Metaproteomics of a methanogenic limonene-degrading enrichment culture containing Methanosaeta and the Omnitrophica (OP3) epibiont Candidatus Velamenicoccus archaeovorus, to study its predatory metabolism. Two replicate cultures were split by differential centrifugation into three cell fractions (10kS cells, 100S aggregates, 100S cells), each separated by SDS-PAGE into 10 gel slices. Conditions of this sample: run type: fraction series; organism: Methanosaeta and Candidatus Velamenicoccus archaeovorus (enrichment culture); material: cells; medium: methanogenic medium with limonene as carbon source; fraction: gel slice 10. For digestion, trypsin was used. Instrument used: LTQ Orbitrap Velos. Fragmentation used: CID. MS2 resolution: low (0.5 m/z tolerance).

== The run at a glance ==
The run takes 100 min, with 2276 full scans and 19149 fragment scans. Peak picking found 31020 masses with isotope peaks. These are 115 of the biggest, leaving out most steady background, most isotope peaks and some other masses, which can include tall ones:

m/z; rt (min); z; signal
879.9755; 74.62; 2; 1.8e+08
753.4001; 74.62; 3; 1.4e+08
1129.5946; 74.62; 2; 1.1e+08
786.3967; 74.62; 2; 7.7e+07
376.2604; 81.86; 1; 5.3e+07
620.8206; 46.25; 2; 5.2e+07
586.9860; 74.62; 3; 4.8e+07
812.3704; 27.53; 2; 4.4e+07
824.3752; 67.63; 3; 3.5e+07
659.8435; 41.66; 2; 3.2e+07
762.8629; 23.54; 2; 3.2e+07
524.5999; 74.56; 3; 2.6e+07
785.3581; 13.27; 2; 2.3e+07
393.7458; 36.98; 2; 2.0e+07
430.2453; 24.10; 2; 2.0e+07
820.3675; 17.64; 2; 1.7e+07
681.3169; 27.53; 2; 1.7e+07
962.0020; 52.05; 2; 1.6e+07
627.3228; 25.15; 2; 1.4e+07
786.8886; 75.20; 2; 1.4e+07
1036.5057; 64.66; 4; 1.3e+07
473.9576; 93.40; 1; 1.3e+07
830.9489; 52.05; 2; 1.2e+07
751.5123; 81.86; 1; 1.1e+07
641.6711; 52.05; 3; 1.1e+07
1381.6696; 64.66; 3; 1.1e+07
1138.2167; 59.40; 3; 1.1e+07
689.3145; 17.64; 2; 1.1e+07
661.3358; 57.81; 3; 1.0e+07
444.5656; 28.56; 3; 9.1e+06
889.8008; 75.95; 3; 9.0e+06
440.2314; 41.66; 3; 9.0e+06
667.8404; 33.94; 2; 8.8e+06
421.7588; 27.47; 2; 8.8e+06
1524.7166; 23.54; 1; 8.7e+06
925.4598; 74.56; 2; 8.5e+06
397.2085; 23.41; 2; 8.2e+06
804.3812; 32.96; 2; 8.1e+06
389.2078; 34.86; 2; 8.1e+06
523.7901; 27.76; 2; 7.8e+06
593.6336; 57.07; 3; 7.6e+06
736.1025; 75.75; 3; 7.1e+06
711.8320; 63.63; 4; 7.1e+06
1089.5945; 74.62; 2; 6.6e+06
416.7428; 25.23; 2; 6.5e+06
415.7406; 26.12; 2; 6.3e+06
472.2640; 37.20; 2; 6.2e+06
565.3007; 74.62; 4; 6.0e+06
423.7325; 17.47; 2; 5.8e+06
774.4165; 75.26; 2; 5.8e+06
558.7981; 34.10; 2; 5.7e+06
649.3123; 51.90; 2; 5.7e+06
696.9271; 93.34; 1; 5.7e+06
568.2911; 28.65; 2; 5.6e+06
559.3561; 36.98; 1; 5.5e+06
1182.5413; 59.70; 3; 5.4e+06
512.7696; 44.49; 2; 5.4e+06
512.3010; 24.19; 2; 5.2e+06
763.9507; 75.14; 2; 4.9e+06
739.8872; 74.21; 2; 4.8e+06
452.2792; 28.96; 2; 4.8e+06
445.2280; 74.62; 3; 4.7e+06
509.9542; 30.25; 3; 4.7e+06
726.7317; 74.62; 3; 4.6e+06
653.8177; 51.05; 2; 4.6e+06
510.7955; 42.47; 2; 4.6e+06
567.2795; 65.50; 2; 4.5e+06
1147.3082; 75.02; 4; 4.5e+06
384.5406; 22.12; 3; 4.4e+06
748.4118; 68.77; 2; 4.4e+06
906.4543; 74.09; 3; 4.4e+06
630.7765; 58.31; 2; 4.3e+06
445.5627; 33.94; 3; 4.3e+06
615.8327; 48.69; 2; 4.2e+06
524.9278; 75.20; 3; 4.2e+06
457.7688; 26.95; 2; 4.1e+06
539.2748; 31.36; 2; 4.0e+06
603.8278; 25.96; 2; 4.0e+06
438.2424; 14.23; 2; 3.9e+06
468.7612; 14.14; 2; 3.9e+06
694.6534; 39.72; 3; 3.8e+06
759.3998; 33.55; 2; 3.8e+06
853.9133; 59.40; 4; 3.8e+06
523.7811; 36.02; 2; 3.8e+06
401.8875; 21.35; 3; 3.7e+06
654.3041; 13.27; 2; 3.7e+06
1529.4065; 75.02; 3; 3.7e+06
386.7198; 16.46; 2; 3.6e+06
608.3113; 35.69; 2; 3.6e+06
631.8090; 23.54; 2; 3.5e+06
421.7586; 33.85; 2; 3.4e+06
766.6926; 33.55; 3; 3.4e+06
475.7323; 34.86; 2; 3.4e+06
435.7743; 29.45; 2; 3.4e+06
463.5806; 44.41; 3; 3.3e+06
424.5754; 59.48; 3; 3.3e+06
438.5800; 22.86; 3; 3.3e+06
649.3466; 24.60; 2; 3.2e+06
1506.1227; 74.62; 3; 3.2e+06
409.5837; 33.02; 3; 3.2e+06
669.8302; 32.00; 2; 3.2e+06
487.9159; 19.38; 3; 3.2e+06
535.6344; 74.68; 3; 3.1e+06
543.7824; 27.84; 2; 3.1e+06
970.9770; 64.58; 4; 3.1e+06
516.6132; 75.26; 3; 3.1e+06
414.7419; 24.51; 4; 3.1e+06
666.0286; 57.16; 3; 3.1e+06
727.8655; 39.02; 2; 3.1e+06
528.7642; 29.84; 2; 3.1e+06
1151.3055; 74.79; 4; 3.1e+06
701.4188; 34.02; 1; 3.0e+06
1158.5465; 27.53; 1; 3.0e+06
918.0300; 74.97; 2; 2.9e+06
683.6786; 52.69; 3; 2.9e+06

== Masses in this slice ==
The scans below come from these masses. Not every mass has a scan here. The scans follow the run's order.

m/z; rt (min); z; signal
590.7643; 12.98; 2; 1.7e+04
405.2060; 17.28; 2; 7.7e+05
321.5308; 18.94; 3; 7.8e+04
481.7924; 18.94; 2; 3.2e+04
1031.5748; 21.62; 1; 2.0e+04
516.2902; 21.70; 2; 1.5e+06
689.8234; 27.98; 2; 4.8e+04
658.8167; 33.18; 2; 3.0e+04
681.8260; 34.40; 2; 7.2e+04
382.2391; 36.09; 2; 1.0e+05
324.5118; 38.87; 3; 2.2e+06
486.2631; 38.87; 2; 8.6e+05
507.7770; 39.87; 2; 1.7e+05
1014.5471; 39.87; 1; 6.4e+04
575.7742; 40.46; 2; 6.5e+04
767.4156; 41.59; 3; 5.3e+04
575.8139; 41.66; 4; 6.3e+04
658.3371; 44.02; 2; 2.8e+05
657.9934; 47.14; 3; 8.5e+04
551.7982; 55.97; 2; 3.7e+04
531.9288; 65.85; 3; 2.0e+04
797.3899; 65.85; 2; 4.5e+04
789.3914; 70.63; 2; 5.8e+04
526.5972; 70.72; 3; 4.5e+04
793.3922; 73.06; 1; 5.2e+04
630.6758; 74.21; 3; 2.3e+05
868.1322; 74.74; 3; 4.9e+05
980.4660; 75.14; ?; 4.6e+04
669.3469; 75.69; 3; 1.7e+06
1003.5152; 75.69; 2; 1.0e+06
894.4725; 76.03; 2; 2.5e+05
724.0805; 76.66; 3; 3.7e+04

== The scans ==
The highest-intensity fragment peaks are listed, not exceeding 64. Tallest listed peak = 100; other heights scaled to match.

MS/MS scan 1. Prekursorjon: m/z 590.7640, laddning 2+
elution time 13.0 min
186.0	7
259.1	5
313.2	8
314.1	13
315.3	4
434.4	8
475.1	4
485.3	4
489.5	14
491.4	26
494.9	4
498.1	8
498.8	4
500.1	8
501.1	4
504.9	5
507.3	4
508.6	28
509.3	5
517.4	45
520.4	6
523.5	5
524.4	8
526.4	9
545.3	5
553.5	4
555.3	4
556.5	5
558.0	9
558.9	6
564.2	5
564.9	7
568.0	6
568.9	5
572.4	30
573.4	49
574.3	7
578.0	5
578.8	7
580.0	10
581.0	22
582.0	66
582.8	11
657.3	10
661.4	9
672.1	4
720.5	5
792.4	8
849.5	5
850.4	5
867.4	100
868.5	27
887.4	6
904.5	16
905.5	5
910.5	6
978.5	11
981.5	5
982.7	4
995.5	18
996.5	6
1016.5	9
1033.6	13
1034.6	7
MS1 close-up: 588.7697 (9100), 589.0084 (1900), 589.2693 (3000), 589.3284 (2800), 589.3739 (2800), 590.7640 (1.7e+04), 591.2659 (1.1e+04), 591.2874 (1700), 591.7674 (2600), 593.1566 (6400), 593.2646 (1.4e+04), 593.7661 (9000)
What each peak is:
ion	m/z
y4	520.4
y5	657.3
y7	867.4
y7²⁺	434.4
y8	995.5
b2	186.0
b3	314.1
b5	524.4
b6	661.4
b8	904.5
b9	1033.6
b9²⁺	517.4
y2-H2O	259.1
y8-NH3	978.5
y8-H2O²⁺	489.5
b5-NH3	507.3
b8-NH3	887.4
b9-NH3	1016.5
parent-H2O²⁺	582.0
y7 M+1	868.5
b8 M+1	905.5
y8 M+1	996.5
b9 M+1	1034.6
Potential peptides:
1. GQQPLHENEE (high, 99%)

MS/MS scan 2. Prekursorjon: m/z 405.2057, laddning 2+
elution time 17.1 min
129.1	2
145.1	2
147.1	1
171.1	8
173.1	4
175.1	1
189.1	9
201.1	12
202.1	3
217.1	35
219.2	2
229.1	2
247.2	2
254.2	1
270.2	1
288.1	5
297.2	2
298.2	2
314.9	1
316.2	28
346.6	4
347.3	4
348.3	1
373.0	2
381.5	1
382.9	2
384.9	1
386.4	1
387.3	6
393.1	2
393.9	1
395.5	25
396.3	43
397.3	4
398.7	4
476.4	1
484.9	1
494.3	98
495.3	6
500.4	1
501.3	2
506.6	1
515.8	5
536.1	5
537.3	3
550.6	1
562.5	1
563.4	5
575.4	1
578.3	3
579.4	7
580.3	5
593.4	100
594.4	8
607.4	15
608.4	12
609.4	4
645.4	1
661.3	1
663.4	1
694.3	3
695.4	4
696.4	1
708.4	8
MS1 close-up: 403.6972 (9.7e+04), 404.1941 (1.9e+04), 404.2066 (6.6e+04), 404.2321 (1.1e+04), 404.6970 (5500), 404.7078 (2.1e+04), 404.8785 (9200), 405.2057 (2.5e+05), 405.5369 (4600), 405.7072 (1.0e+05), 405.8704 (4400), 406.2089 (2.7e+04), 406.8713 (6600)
What each peak is:
ion	m/z
y4	494.3
y5	593.4
y5²⁺	297.2
y6	708.4
b2	217.1
b3	316.2
y1-H2O	129.1
a2	189.1
parent-H2O²⁺	396.3
y4 M+1	495.3
y5 M+1	594.4
Potential peptides:
1. TDVPYSK (medium, 80%)

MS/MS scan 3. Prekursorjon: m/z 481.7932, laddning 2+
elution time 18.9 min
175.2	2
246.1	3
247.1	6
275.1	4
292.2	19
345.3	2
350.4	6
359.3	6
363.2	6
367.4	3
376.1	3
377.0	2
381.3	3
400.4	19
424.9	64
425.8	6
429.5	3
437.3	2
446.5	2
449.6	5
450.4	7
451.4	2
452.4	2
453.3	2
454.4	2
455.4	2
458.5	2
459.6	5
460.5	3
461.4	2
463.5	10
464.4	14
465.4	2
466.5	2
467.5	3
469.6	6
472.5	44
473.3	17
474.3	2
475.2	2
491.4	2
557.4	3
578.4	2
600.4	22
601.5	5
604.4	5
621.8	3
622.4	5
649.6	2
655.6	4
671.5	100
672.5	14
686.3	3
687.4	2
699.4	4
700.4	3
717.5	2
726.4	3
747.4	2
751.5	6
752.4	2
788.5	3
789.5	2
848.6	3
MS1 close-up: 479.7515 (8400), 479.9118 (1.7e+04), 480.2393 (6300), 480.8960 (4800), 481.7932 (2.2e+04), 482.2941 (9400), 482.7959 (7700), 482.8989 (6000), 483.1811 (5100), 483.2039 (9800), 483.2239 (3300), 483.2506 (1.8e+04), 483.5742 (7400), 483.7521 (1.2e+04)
What each peak is:
ion	m/z
y1	175.2
y3	359.3
y4	472.5
y5	600.4
y6	671.5
y7²⁺	400.4
b2	292.2
b3	363.2
b5	604.4
b6	717.5
b7	788.5
b2-NH3	275.1
b3-H2O	345.3
b6-H2O	699.4
y4 M+1	473.3
y5 M+1	601.5
y6 M+1	672.5
b7 M+1	789.5
Potential peptides:
1. YKAQLLAR (low, 50%)
2. YKAQILAR (low, 50%)

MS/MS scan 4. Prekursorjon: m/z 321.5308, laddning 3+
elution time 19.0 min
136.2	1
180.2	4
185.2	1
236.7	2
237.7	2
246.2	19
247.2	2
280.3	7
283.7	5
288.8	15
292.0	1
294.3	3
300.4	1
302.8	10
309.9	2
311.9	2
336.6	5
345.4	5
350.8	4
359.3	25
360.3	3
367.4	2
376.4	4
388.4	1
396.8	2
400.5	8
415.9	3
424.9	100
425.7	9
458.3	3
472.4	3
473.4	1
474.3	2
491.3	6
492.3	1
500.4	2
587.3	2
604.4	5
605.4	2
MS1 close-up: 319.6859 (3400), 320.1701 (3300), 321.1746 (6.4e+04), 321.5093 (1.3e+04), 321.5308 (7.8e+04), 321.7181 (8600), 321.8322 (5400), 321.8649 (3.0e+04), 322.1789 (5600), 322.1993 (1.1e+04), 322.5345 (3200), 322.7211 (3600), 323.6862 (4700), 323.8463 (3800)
What each peak is:
ion	m/z
y2	246.2
y3	359.3
y3²⁺	180.2
y4	472.4
y7²⁺	400.5
b4	491.3
b5	604.4
b5²⁺	302.8
y3 M+1	360.3
y4 M+1	473.4
b4 M+1	492.3
b5 M+1	605.4
Potential peptides:
1. YKAQLLAR (low, 50%)
2. YKAQILAR (low, 50%)

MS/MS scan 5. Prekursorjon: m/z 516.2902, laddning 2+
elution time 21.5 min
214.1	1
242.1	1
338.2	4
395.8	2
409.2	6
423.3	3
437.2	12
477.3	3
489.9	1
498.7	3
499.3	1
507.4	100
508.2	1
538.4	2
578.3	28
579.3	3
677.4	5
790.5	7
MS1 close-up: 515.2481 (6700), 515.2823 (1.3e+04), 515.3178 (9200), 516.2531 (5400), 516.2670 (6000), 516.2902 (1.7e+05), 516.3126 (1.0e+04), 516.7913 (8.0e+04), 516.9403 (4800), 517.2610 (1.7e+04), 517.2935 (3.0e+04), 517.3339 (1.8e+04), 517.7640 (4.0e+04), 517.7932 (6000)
What each peak is:
ion	m/z
y4	477.3
y5	578.3
y6	677.4
y7	790.5
b2	242.1
b3-NH3	338.2
b4-NH3	437.2
b5-NH3	538.4
parent-H2O²⁺	507.4
y5 M+1	579.3
Potential peptides:
1. QILVTTNDK (high, 99%)

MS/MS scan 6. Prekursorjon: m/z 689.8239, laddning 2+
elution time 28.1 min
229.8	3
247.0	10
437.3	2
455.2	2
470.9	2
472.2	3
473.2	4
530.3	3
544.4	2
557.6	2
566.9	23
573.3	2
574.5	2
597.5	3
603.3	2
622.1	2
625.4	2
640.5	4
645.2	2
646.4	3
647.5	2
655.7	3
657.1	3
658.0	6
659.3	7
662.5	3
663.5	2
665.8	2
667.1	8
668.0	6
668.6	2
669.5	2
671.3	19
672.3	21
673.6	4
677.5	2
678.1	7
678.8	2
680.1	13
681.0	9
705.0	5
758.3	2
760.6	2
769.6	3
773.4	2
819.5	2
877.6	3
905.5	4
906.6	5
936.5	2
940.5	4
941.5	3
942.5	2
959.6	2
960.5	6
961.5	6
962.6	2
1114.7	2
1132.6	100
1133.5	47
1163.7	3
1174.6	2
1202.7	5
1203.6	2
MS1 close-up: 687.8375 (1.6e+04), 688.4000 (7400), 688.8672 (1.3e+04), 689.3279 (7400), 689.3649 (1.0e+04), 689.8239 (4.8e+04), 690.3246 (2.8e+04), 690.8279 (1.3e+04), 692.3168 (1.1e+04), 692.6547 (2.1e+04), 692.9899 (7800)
What each peak is:
ion	m/z
y5	603.3
y8	906.6
y10	1132.6
y10²⁺	566.9
b2	247.0
b4	473.2
b4-H2O	455.2
b7-H2O	758.3
y10 M+1	1133.5
Potential peptides:
1. VM(ox)PESTDVDLEK (fairly high, 90%)

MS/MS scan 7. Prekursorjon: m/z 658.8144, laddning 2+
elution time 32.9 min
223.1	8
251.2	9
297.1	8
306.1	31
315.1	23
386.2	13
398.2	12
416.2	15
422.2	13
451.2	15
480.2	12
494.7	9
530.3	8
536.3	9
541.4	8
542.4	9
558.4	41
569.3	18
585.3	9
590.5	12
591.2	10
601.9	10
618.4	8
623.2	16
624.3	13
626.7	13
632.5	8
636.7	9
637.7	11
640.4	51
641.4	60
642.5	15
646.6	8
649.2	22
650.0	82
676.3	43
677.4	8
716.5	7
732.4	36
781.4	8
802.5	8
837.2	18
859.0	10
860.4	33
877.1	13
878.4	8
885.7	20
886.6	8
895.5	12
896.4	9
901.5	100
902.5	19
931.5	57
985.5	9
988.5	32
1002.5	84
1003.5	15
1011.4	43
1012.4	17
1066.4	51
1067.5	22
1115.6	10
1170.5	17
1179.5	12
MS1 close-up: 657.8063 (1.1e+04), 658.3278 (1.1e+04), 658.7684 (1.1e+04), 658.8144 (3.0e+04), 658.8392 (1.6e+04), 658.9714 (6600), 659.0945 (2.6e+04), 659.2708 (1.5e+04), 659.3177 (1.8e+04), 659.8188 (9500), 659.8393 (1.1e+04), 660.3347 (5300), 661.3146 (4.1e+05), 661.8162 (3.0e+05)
What each peak is:
ion	m/z
y3	422.2
y4	569.3
y5	732.4
y6	860.4
y7	931.5
y8	1002.5
y9	1115.6
y9²⁺	558.4
y10²⁺	601.9
b3	315.1
b4	386.2
b6	585.3
b8	895.5
b10	1170.5
y8-NH3	985.5
b3-H2O	297.1
b8-NH3	878.4
parent-H2O²⁺	650.0
y8 M+1	1003.5
Potential peptides:
1. NSIAAQYM(ox)FQK (fairly high, 90%)

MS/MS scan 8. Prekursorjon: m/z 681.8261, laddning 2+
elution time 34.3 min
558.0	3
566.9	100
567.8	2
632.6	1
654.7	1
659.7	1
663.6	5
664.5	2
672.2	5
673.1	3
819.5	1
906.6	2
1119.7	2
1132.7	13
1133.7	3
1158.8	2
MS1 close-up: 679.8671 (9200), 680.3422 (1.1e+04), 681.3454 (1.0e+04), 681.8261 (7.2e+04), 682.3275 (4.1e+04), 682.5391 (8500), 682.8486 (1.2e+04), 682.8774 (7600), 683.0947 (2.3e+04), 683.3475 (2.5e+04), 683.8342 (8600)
Against scan 6, this peptide measures about 16.00 Da lighter. Shared peaks include scan 6's y8, y10 and y10²⁺.
What each peak is:
ion	m/z
y8	906.6
y10	1132.7
y10²⁺	566.9
y10-H2O²⁺	558.0
y10 M+1	1133.7
Potential peptides:
1. VMPESTDVDLEK (fairly high, 90%)

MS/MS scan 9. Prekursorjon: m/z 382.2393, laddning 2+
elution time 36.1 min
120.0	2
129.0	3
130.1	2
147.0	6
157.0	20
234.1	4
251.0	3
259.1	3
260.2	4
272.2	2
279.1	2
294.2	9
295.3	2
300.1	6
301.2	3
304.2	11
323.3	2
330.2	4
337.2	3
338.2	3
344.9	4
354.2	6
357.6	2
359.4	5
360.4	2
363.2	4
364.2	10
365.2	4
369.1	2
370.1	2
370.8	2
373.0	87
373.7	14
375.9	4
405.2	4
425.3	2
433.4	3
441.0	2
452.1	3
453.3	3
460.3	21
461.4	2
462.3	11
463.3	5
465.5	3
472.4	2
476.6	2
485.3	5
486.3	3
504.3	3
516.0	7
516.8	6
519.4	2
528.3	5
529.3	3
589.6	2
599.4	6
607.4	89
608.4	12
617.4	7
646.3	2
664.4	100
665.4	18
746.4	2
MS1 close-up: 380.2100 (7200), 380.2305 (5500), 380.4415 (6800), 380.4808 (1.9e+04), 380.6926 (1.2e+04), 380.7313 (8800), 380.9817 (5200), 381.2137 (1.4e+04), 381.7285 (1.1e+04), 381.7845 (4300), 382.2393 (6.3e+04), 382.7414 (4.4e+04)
What each peak is:
ion	m/z
y1	147.0
y2	260.2
y3	359.4
y4	460.3
y5	607.4
y6	664.4
b2	157.0
b3	304.2
b4	405.2
b5	504.3
b6	617.4
b6-H2O	599.4
parent-H2O²⁺	373.0
imm(F)	120.0
y4 M+1	461.4
y5 M+1	608.4
y6 M+1	665.4
Potential peptides:
1. VGFTVLK (high, 99%)

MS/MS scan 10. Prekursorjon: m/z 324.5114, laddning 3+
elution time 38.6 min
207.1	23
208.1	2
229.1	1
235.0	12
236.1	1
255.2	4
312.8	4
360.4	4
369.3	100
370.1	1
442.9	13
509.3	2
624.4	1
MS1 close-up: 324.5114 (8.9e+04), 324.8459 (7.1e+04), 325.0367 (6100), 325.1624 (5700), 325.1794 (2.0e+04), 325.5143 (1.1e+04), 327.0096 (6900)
What each peak is:
ion	m/z
y4	509.3
y4²⁺	255.2
y5	624.4
y5²⁺	312.8
y6²⁺	369.3
y7²⁺	442.9
b2	235.0
y6-H2O²⁺	360.4
a2	207.1
Potential peptides:
1. SFIDSFKK (high, 99%)

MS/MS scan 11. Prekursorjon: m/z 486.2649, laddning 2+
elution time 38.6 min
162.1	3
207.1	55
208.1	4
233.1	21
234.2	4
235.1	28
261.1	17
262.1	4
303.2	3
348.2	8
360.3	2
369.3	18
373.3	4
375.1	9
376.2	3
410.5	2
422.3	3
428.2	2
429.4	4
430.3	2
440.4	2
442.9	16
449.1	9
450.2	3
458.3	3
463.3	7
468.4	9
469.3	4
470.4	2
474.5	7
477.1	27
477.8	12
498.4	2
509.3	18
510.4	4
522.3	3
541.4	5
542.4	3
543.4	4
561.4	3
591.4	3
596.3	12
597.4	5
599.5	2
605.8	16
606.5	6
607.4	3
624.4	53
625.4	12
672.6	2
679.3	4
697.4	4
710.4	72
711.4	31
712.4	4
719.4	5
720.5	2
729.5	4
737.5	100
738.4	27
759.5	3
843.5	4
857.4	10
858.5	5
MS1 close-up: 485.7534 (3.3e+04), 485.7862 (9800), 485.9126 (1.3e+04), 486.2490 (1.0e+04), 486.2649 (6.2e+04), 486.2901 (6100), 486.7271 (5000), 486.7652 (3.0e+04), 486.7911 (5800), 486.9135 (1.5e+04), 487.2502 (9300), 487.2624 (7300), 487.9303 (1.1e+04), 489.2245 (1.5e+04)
Same neutral mass as scan 10, at another charge and at about the same time. Shared peaks include that scan's b2, y4, y5, y6²⁺ and y7²⁺.
What each peak is:
ion	m/z
y3	422.3
y4	509.3
y5	624.4
y6	737.5
y6²⁺	369.3
y7²⁺	442.9
b2	235.1
b3	348.2
b4	463.3
b6	697.4
y6-H2O	719.4
b6-H2O	679.3
a2	207.1
a5	522.3
parent-H2O²⁺	477.1
y4 M+1	510.4
y5 M+1	625.4
y6 M+1	738.4
Potential peptides:
1. SFIDSFKK (high, 99%)

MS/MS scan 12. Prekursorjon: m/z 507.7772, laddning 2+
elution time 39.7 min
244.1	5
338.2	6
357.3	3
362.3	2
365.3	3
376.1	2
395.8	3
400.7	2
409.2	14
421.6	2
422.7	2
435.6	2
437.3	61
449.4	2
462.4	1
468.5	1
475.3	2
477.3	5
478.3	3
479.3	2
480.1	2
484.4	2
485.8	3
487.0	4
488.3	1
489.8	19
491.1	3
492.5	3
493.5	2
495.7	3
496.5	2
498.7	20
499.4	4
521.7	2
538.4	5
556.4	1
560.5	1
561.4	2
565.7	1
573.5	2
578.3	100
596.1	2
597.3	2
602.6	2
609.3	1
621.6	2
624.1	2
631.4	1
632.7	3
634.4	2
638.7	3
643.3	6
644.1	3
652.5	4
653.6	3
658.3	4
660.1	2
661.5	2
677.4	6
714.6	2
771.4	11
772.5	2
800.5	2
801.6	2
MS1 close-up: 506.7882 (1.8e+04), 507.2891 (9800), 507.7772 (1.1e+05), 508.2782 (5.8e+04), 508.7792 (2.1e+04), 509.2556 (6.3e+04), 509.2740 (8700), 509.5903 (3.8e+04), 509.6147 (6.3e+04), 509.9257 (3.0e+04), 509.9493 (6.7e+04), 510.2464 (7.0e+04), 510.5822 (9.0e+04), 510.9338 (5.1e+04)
Relative to scan 5, this peptide measures about 17.03 Da lighter. The peaks in common include that scan's y4, y5 and y6.
What each peak is:
ion	m/z
y4	477.3
y5	578.3
y6	677.4
y7²⁺	395.8
b4	437.3
b5	538.4
y2-H2O	244.1
parent-H2O²⁺	498.7
Potential peptides:
1. (pyro)-QILVTTNDK (fairly high, 95%)

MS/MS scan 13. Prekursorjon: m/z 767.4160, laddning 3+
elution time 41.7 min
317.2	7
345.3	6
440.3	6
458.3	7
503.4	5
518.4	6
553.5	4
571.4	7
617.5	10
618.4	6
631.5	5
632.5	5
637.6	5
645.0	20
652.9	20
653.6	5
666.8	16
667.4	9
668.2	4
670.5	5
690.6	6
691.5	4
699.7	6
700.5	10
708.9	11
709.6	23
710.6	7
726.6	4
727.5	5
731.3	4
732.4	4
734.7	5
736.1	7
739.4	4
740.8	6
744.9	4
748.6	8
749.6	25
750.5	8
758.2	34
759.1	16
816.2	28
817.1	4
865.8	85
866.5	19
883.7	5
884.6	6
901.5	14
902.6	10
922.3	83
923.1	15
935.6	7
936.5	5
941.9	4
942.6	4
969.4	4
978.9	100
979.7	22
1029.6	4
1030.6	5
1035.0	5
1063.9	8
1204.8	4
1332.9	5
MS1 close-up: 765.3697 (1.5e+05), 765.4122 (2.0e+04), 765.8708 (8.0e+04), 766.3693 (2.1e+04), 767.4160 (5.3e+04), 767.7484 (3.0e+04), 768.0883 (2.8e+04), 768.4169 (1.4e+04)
What each peak is:
ion	m/z
y7	749.6
y9	935.6
y12²⁺	645.0
y13²⁺	708.9
y14²⁺	758.2
y15²⁺	816.2
y16²⁺	865.8
y17²⁺	922.3
y18²⁺	978.9
b4	345.3
b5	458.3
b6	571.4
b7	670.5
b5-H2O	440.3
b6-H2O	553.5
b9-H2O	866.5
y20²⁺ or y10	1063.9
y7 M+1	750.5
y9 M+1	936.5
Potential peptides:
1. SSGILIVDVKPQKDAESDAISK (high, 99%)

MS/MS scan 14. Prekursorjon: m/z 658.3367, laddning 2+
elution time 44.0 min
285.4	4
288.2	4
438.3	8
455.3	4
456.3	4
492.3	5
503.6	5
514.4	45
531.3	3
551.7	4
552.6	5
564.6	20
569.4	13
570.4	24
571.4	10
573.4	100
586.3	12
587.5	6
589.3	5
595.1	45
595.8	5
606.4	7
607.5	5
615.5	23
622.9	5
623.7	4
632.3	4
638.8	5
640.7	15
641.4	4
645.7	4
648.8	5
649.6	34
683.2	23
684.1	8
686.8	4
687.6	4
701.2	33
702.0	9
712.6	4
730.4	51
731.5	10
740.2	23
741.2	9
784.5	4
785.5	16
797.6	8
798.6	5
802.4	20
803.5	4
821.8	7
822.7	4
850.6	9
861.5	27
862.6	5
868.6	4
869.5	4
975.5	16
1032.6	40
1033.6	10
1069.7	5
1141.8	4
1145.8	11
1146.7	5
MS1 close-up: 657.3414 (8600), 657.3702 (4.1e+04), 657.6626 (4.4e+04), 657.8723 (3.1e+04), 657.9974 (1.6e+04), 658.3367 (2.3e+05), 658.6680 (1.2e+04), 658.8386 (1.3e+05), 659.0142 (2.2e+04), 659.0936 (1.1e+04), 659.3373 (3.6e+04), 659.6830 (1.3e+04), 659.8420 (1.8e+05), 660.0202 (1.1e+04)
What each peak is:
ion	m/z
y2	288.2
y4	514.4
y5	615.5
y6	730.4
y7	861.5
y8	975.5
y9	1032.6
y10	1145.8
y10²⁺	573.4
y11²⁺	622.9
b5	455.3
b6	586.3
b7	701.2
b8	802.4
b11	1141.8
y10-H2O²⁺	564.6
b5-NH3	438.3
b6-NH3	569.4
b8-H2O	784.5
b8-NH3	785.5
parent-H2O²⁺	649.6
y6 M+1	731.5
b8 M+1	803.5
y7 M+1	862.6
y9 M+1	1033.6
y10 M+1	1146.7
Potential peptides:
1. AVLGNMDTPELR (high, 99%)

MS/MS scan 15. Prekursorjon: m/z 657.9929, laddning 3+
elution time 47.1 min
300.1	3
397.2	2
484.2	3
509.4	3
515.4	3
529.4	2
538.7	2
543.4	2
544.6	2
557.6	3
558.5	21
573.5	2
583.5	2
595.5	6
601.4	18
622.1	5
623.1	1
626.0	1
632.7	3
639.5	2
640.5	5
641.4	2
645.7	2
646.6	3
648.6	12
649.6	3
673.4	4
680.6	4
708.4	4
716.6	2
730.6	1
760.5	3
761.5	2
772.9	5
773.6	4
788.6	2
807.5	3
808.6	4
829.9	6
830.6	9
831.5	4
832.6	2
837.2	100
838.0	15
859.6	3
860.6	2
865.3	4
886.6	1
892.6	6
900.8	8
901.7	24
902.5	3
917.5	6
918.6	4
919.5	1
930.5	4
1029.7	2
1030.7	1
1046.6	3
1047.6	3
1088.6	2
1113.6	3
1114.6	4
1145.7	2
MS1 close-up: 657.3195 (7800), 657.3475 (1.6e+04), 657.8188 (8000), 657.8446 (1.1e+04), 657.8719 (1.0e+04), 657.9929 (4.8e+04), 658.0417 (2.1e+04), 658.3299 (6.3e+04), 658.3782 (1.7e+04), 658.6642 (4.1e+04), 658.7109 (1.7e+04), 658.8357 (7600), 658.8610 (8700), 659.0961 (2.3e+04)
What each peak is:
ion	m/z
y6	708.4
y7	807.5
y9²⁺	509.4
y12²⁺	680.6
y14²⁺	788.6
y15²⁺	837.2
y15³⁺	558.5
y16²⁺	901.7
y16³⁺	601.4
b3	300.1
b4	397.2
b5	484.2
b11²⁺	583.5
Potential peptides:
1. GIEPSEGREPLVDVMSEK (high, 99%)

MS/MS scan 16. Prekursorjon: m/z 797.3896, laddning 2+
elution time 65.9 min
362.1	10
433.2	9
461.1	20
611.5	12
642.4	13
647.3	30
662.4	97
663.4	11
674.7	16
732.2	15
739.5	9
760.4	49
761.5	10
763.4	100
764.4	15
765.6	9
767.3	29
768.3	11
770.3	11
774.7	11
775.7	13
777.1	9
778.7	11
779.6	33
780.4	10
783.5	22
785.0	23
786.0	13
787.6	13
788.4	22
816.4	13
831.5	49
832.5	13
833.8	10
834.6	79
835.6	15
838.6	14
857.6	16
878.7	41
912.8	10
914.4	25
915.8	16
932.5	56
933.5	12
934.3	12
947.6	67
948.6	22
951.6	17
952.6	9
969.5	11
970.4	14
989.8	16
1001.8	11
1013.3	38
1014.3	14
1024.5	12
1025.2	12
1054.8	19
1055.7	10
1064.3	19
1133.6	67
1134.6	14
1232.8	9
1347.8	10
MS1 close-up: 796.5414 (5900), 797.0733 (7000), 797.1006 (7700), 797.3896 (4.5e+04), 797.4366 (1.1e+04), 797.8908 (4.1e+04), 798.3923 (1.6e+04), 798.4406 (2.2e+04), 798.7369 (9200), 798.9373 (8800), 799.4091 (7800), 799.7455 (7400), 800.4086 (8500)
What each peak is:
ion	m/z
y6	662.4
y7	763.4
y8	834.6
y9	947.6
y10	1133.6
y11	1232.8
y12	1347.8
b3	362.1
b4	461.1
b5	647.3
b6	760.4
b7	831.5
b8	932.5
y8-H2O	816.4
a4	433.2
parent-H2O²⁺	788.4
y6 M+1	663.4
b6 M+1	761.5
y7 M+1	764.4
b7 M+1	832.5
y8 M+1	835.6
b8 M+1	933.5
y9 M+1	948.6
y10 M+1	1134.6
Potential peptides:
1. M(ox)VDVWLATPFEGGR (high, 99%)

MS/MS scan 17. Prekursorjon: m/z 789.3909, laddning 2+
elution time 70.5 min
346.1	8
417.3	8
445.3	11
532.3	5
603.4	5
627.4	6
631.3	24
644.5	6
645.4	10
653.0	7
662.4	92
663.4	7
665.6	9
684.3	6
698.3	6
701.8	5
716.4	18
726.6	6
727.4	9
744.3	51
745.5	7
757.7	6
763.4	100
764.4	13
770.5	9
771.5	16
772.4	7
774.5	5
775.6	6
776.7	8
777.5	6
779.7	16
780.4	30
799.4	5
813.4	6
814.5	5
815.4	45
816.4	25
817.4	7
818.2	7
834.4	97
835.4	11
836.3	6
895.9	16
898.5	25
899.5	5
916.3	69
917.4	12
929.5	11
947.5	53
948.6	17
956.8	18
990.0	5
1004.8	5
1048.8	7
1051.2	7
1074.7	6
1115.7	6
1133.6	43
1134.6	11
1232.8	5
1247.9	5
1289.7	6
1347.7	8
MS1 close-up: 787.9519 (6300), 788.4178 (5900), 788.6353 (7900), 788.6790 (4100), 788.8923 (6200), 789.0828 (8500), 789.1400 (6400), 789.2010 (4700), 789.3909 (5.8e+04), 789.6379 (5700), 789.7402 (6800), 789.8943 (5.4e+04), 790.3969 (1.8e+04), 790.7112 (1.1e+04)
Against scan 16, this peptide measures about 16.00 Da lighter. Recurring here: scan 16's y6, y7, y8, y9, y10, y11 and y12. Shifted by that mass: that scan's b3 to 346.1, b4 to 445.3, b5 to 631.3, b6 to 744.3, b7 to 815.4.
What each peak is:
ion	m/z
y6	662.4
y7	763.4
y8	834.4
y9	947.5
y10	1133.6
y11	1232.8
y12	1347.7
b3	346.1
b4	445.3
b5	631.3
b6	744.3
b7	815.4
b8	916.3
b11	1289.7
y6-NH3	645.4
y9-H2O	929.5
y10-H2O	1115.7
b8-H2O	898.5
a4	417.3
a5	603.4
a6	716.4
parent-H2O²⁺	780.4
y6 M+1	663.4
y7 M+1	764.4
y8 M+1	835.4
b8-H2O M+1	899.5
b8 M+1	917.4
y9 M+1	948.6
y10 M+1	1134.6
Potential peptides:
1. MVDVWLATPFEGGR (high, 99%)

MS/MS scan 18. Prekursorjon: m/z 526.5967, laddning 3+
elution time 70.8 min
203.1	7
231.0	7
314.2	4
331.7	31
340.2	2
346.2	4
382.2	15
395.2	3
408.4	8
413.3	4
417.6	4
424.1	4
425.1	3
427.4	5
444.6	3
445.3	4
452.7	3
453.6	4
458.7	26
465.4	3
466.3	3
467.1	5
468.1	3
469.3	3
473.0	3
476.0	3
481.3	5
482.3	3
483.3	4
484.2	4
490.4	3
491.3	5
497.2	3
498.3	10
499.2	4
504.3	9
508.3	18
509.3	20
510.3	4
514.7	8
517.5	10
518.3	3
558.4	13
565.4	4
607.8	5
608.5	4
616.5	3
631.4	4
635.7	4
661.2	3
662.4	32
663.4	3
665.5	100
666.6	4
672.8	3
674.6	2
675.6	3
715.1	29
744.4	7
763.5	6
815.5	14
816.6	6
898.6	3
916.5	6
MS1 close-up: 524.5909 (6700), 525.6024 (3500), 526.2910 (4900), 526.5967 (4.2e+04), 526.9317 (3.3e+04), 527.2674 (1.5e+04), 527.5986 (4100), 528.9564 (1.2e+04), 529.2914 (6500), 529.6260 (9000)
Same neutral mass as scan 17, in a different charge state and at about the same time. Recurring here: scan 17's b3, b4, b5, b6, b7, b8, y6 and y7.
What each peak is:
ion	m/z
y5	565.4
y6	662.4
y6²⁺	331.7
y7	763.5
y7²⁺	382.2
b3	346.2
b4	445.3
b5	631.4
b6	744.4
b7	815.5
b8	916.5
b8²⁺	458.7
y10-H2O²⁺	558.4
y13-H2O²⁺	715.1
b8-H2O	898.6
b9-H2O²⁺	498.3
a2	203.1
y6 M+1	663.4
b7 M+1	816.6
Potential peptides:
1. MVDVWLATPFEGGR (high, 99%)

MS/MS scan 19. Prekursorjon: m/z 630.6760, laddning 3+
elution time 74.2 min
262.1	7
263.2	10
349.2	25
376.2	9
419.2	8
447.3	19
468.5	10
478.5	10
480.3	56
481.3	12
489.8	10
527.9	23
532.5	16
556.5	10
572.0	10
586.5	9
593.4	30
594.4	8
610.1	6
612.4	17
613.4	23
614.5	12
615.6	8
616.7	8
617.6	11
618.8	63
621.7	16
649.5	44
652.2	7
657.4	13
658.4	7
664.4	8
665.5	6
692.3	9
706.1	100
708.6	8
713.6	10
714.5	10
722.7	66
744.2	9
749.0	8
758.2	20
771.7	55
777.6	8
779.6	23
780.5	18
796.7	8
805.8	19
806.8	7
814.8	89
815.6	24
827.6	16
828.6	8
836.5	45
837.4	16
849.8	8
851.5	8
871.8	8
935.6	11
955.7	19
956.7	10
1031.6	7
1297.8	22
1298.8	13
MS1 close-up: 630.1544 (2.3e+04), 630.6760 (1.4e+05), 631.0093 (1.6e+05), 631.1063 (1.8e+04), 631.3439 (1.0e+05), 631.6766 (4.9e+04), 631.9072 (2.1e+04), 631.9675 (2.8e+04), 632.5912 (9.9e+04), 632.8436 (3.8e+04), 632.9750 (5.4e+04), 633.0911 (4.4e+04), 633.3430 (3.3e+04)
What each peak is:
ion	m/z
y3	349.2
y4	480.3
y5	593.4
y6	664.4
y8	836.5
y9	935.6
y9²⁺	468.5
y10²⁺	532.5
y12²⁺	617.6
y14²⁺	722.7
y15²⁺	758.2
b2	263.2
b3	376.2
b4	447.3
b6	657.4
b7	714.5
b8	827.6
b9	955.7
b9²⁺	478.5
b10²⁺	527.9
b11²⁺	556.5
b13	1297.8
b13²⁺	649.5
b14²⁺	706.1
b15²⁺	771.7
y14-H2O²⁺	713.6
y15-H2O²⁺	749.0
y16²⁺ or b16²⁺	814.8
y4 M+1	481.3
y5 M+1	594.4
b6 M+1	658.4
b8 M+1	828.6
y8 M+1	837.4
b9 M+1	956.7
b13 M+1	1298.8
Potential peptides:
1. YVLAPLGLQVGDAIMSSR (high, 99%)

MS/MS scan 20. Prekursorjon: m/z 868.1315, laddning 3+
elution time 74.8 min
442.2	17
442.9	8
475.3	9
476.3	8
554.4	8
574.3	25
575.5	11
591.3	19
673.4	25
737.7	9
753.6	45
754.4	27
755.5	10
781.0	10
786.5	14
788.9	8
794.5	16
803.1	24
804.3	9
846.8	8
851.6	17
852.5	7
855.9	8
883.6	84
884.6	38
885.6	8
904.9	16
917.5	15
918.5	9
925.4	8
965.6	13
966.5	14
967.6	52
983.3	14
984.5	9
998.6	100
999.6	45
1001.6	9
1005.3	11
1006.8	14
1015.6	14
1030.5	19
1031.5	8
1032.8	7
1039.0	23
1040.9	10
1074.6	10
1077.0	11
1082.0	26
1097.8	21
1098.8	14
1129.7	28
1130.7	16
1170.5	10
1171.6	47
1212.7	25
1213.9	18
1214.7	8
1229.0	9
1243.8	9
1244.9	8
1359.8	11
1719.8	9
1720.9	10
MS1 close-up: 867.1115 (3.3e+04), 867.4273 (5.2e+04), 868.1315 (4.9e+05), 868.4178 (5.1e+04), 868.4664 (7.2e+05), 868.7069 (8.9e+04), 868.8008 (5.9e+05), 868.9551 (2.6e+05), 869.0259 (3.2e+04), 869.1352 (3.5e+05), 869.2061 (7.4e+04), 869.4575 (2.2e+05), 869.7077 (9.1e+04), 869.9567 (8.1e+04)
What each peak is:
ion	m/z
y4	475.3
y5	574.3
y6	673.4
y7	786.5
y8	883.6
y9	998.6
y10	1097.8
y11	1212.7
y12	1359.8
y13²⁺	737.7
y16²⁺	925.4
y17²⁺	1006.8
b5	591.3
b7	917.5
b8	1030.5
b9	1129.7
b12²⁺	753.6
b13²⁺	803.1
b14	1719.8
b16²⁺	965.6
b20²⁺	1171.6
b21²⁺	1229.0
b14-H2O²⁺	851.6
y5 M+1	575.5
y8 M+1	884.6
b7 M+1	918.5
y9 M+1	999.6
b8 M+1	1031.5
y10 M+1	1098.8
b9 M+1	1130.7
y11 M+1	1213.9
b14 M+1	1720.9
Potential peptides:
1. YKEGLYYLVNFDVDPLVVNTLK (high, 99%)

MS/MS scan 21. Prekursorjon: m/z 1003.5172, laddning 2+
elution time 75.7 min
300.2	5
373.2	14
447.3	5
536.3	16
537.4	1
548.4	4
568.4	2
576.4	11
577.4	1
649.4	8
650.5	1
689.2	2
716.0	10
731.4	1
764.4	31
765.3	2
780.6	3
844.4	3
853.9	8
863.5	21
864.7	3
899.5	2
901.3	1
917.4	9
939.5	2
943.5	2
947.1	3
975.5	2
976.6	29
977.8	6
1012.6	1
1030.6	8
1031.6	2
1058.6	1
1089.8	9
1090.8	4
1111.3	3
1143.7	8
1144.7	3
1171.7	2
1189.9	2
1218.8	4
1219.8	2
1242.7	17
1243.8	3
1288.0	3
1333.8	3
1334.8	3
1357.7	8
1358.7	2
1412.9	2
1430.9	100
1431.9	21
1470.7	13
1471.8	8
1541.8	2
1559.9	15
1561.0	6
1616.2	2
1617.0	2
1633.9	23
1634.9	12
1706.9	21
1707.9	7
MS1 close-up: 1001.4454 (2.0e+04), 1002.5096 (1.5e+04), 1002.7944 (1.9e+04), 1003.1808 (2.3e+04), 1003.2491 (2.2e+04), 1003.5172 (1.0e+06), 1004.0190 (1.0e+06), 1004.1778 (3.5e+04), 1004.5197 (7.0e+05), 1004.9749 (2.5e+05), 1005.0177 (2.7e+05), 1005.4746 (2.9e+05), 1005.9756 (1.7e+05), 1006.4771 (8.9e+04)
What each peak is:
ion	m/z
y3	373.2
y4	536.3
y5	649.4
y6	764.4
y7	863.5
y8	976.6
y9	1089.8
y10	1218.8
y11	1333.8
y12	1430.9
y12²⁺	716.0
y13	1559.9
y13²⁺	780.6
y14	1706.9
y14²⁺	853.9
y15²⁺	947.1
b2	300.2
b3	447.3
b4	576.4
b7	917.4
b8	1030.6
b9	1143.7
b10	1242.7
b11	1357.7
b12	1470.7
b13	1633.9
y13-H2O	1541.8
b7-H2O	899.5
b8-H2O	1012.6
a4	548.4
y4 M+1	537.4
b4 M+1	577.4
y5 M+1	650.5
y6 M+1	765.3
y8 M+1	977.8
b8 M+1	1031.6
y9 M+1	1090.8
b9 M+1	1144.7
y10 M+1	1219.8
b10 M+1	1243.8
y11 M+1	1334.8
b11 M+1	1358.7
y12 M+1	1431.9
b12 M+1	1471.8
y13 M+1	1561.0
b13 M+1	1634.9
y14 M+1	1707.9
Potential peptides:
1. LWFEPDEIIVDLYPTR (high, 99%)

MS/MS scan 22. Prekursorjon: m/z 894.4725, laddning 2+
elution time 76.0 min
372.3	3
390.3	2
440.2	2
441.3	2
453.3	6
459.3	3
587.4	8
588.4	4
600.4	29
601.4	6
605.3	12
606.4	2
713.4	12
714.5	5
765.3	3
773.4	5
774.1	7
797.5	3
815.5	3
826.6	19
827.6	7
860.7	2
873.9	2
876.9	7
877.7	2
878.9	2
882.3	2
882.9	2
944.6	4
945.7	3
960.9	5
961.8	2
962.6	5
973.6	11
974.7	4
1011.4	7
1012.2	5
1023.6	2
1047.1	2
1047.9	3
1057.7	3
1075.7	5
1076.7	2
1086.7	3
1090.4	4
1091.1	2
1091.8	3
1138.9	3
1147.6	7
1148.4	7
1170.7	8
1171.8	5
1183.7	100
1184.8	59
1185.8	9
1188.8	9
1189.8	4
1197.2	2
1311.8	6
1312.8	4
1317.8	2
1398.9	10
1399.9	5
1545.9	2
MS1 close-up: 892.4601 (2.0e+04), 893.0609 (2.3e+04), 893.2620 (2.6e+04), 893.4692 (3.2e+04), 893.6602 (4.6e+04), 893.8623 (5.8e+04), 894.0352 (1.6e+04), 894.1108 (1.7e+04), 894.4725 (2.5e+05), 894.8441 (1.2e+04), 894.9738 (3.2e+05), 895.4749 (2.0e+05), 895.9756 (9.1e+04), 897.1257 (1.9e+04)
What each peak is:
ion	m/z
y3	453.3
y4	600.4
y5	713.4
y6	826.6
y7	973.6
y8	1086.7
y9	1183.7
y10	1311.8
y11	1398.9
y12	1545.9
b3	390.3
b5	605.3
b7	815.5
b8	962.6
b9	1075.7
b10	1188.8
b3-H2O	372.3
b4-H2O	459.3
b5-H2O	587.4
b7-H2O	797.5
b8-H2O	944.6
b9-H2O	1057.7
b10-H2O	1170.7
b11-H2O	1317.8
y4 M+1	601.4
b5 M+1	606.4
y5 M+1	714.5
y6 M+1	827.6
y7 M+1	974.7
b9 M+1	1076.7
y9 M+1	1184.8
b10 M+1	1189.8
y10 M+1	1312.8
y11 M+1	1399.9
Potential peptides:
1. ELFSQPLFLIFYDR (high, 99%)

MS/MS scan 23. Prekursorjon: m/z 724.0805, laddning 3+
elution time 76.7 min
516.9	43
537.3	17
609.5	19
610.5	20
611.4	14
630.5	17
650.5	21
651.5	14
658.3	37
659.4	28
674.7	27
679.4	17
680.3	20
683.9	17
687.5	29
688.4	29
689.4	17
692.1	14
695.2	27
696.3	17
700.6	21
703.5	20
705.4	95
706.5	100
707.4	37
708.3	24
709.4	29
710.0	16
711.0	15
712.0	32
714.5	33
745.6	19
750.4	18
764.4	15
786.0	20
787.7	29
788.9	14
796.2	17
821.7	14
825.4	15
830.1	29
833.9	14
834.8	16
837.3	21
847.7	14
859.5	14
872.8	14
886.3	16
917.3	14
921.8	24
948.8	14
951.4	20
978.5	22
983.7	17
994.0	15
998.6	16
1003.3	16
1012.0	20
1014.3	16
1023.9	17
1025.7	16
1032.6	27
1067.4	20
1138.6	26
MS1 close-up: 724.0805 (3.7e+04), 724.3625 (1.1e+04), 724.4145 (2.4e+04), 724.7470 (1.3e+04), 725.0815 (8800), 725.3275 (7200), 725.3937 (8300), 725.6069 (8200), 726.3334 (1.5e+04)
What each peak is:
ion	m/z
y5	709.4
y8	1032.6
y8²⁺	516.9
y11²⁺	658.3
b10	1025.7
b11	1138.6
b18²⁺	998.6
Potential peptides:
1. LPIGIFDVIGLPLLDQQYR (fairly high, 90%)

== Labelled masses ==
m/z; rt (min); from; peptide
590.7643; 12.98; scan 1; GQQPLHENEE
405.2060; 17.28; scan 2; TDVPYSK (uncertain)
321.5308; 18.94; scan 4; YKAQLLAR (I or L uncertain)
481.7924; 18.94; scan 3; YKAQLLAR (I or L uncertain)
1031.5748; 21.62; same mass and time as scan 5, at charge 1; QILVTTNDK
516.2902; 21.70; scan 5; QILVTTNDK
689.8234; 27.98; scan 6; VM(ox)PESTDVDLEK
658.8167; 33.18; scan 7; NSIAAQYM(ox)FQK
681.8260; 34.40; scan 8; VMPESTDVDLEK
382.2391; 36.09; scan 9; VGFTVLK
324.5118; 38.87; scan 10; SFIDSFKK
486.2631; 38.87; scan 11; SFIDSFKK
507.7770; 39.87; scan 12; (pyro)-QILVTTNDK
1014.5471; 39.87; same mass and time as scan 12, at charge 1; (pyro)-QILVTTNDK
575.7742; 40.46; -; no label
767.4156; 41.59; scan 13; SSGILIVDVKPQKDAESDAISK
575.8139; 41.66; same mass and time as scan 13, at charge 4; SSGILIVDVKPQKDAESDAISK
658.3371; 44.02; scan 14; AVLGNMDTPELR
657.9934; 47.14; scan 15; GIEPSEGREPLVDVMSEK
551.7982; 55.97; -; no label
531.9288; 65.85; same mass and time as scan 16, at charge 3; M(ox)VDVWLATPFEGGR
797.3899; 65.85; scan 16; M(ox)VDVWLATPFEGGR
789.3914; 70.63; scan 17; MVDVWLATPFEGGR
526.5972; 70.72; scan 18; MVDVWLATPFEGGR
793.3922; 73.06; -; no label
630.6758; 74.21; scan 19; YVLAPLGLQVGDAIMSSR
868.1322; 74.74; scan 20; YKEGLYYLVNFDVDPLVVNTLK
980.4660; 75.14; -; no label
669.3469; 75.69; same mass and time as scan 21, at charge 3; LWFEPDEIIVDLYPTR
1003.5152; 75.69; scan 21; LWFEPDEIIVDLYPTR
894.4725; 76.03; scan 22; ELFSQPLFLIFYDR
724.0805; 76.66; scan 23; LPIGIFDVIGLPLLDQQYR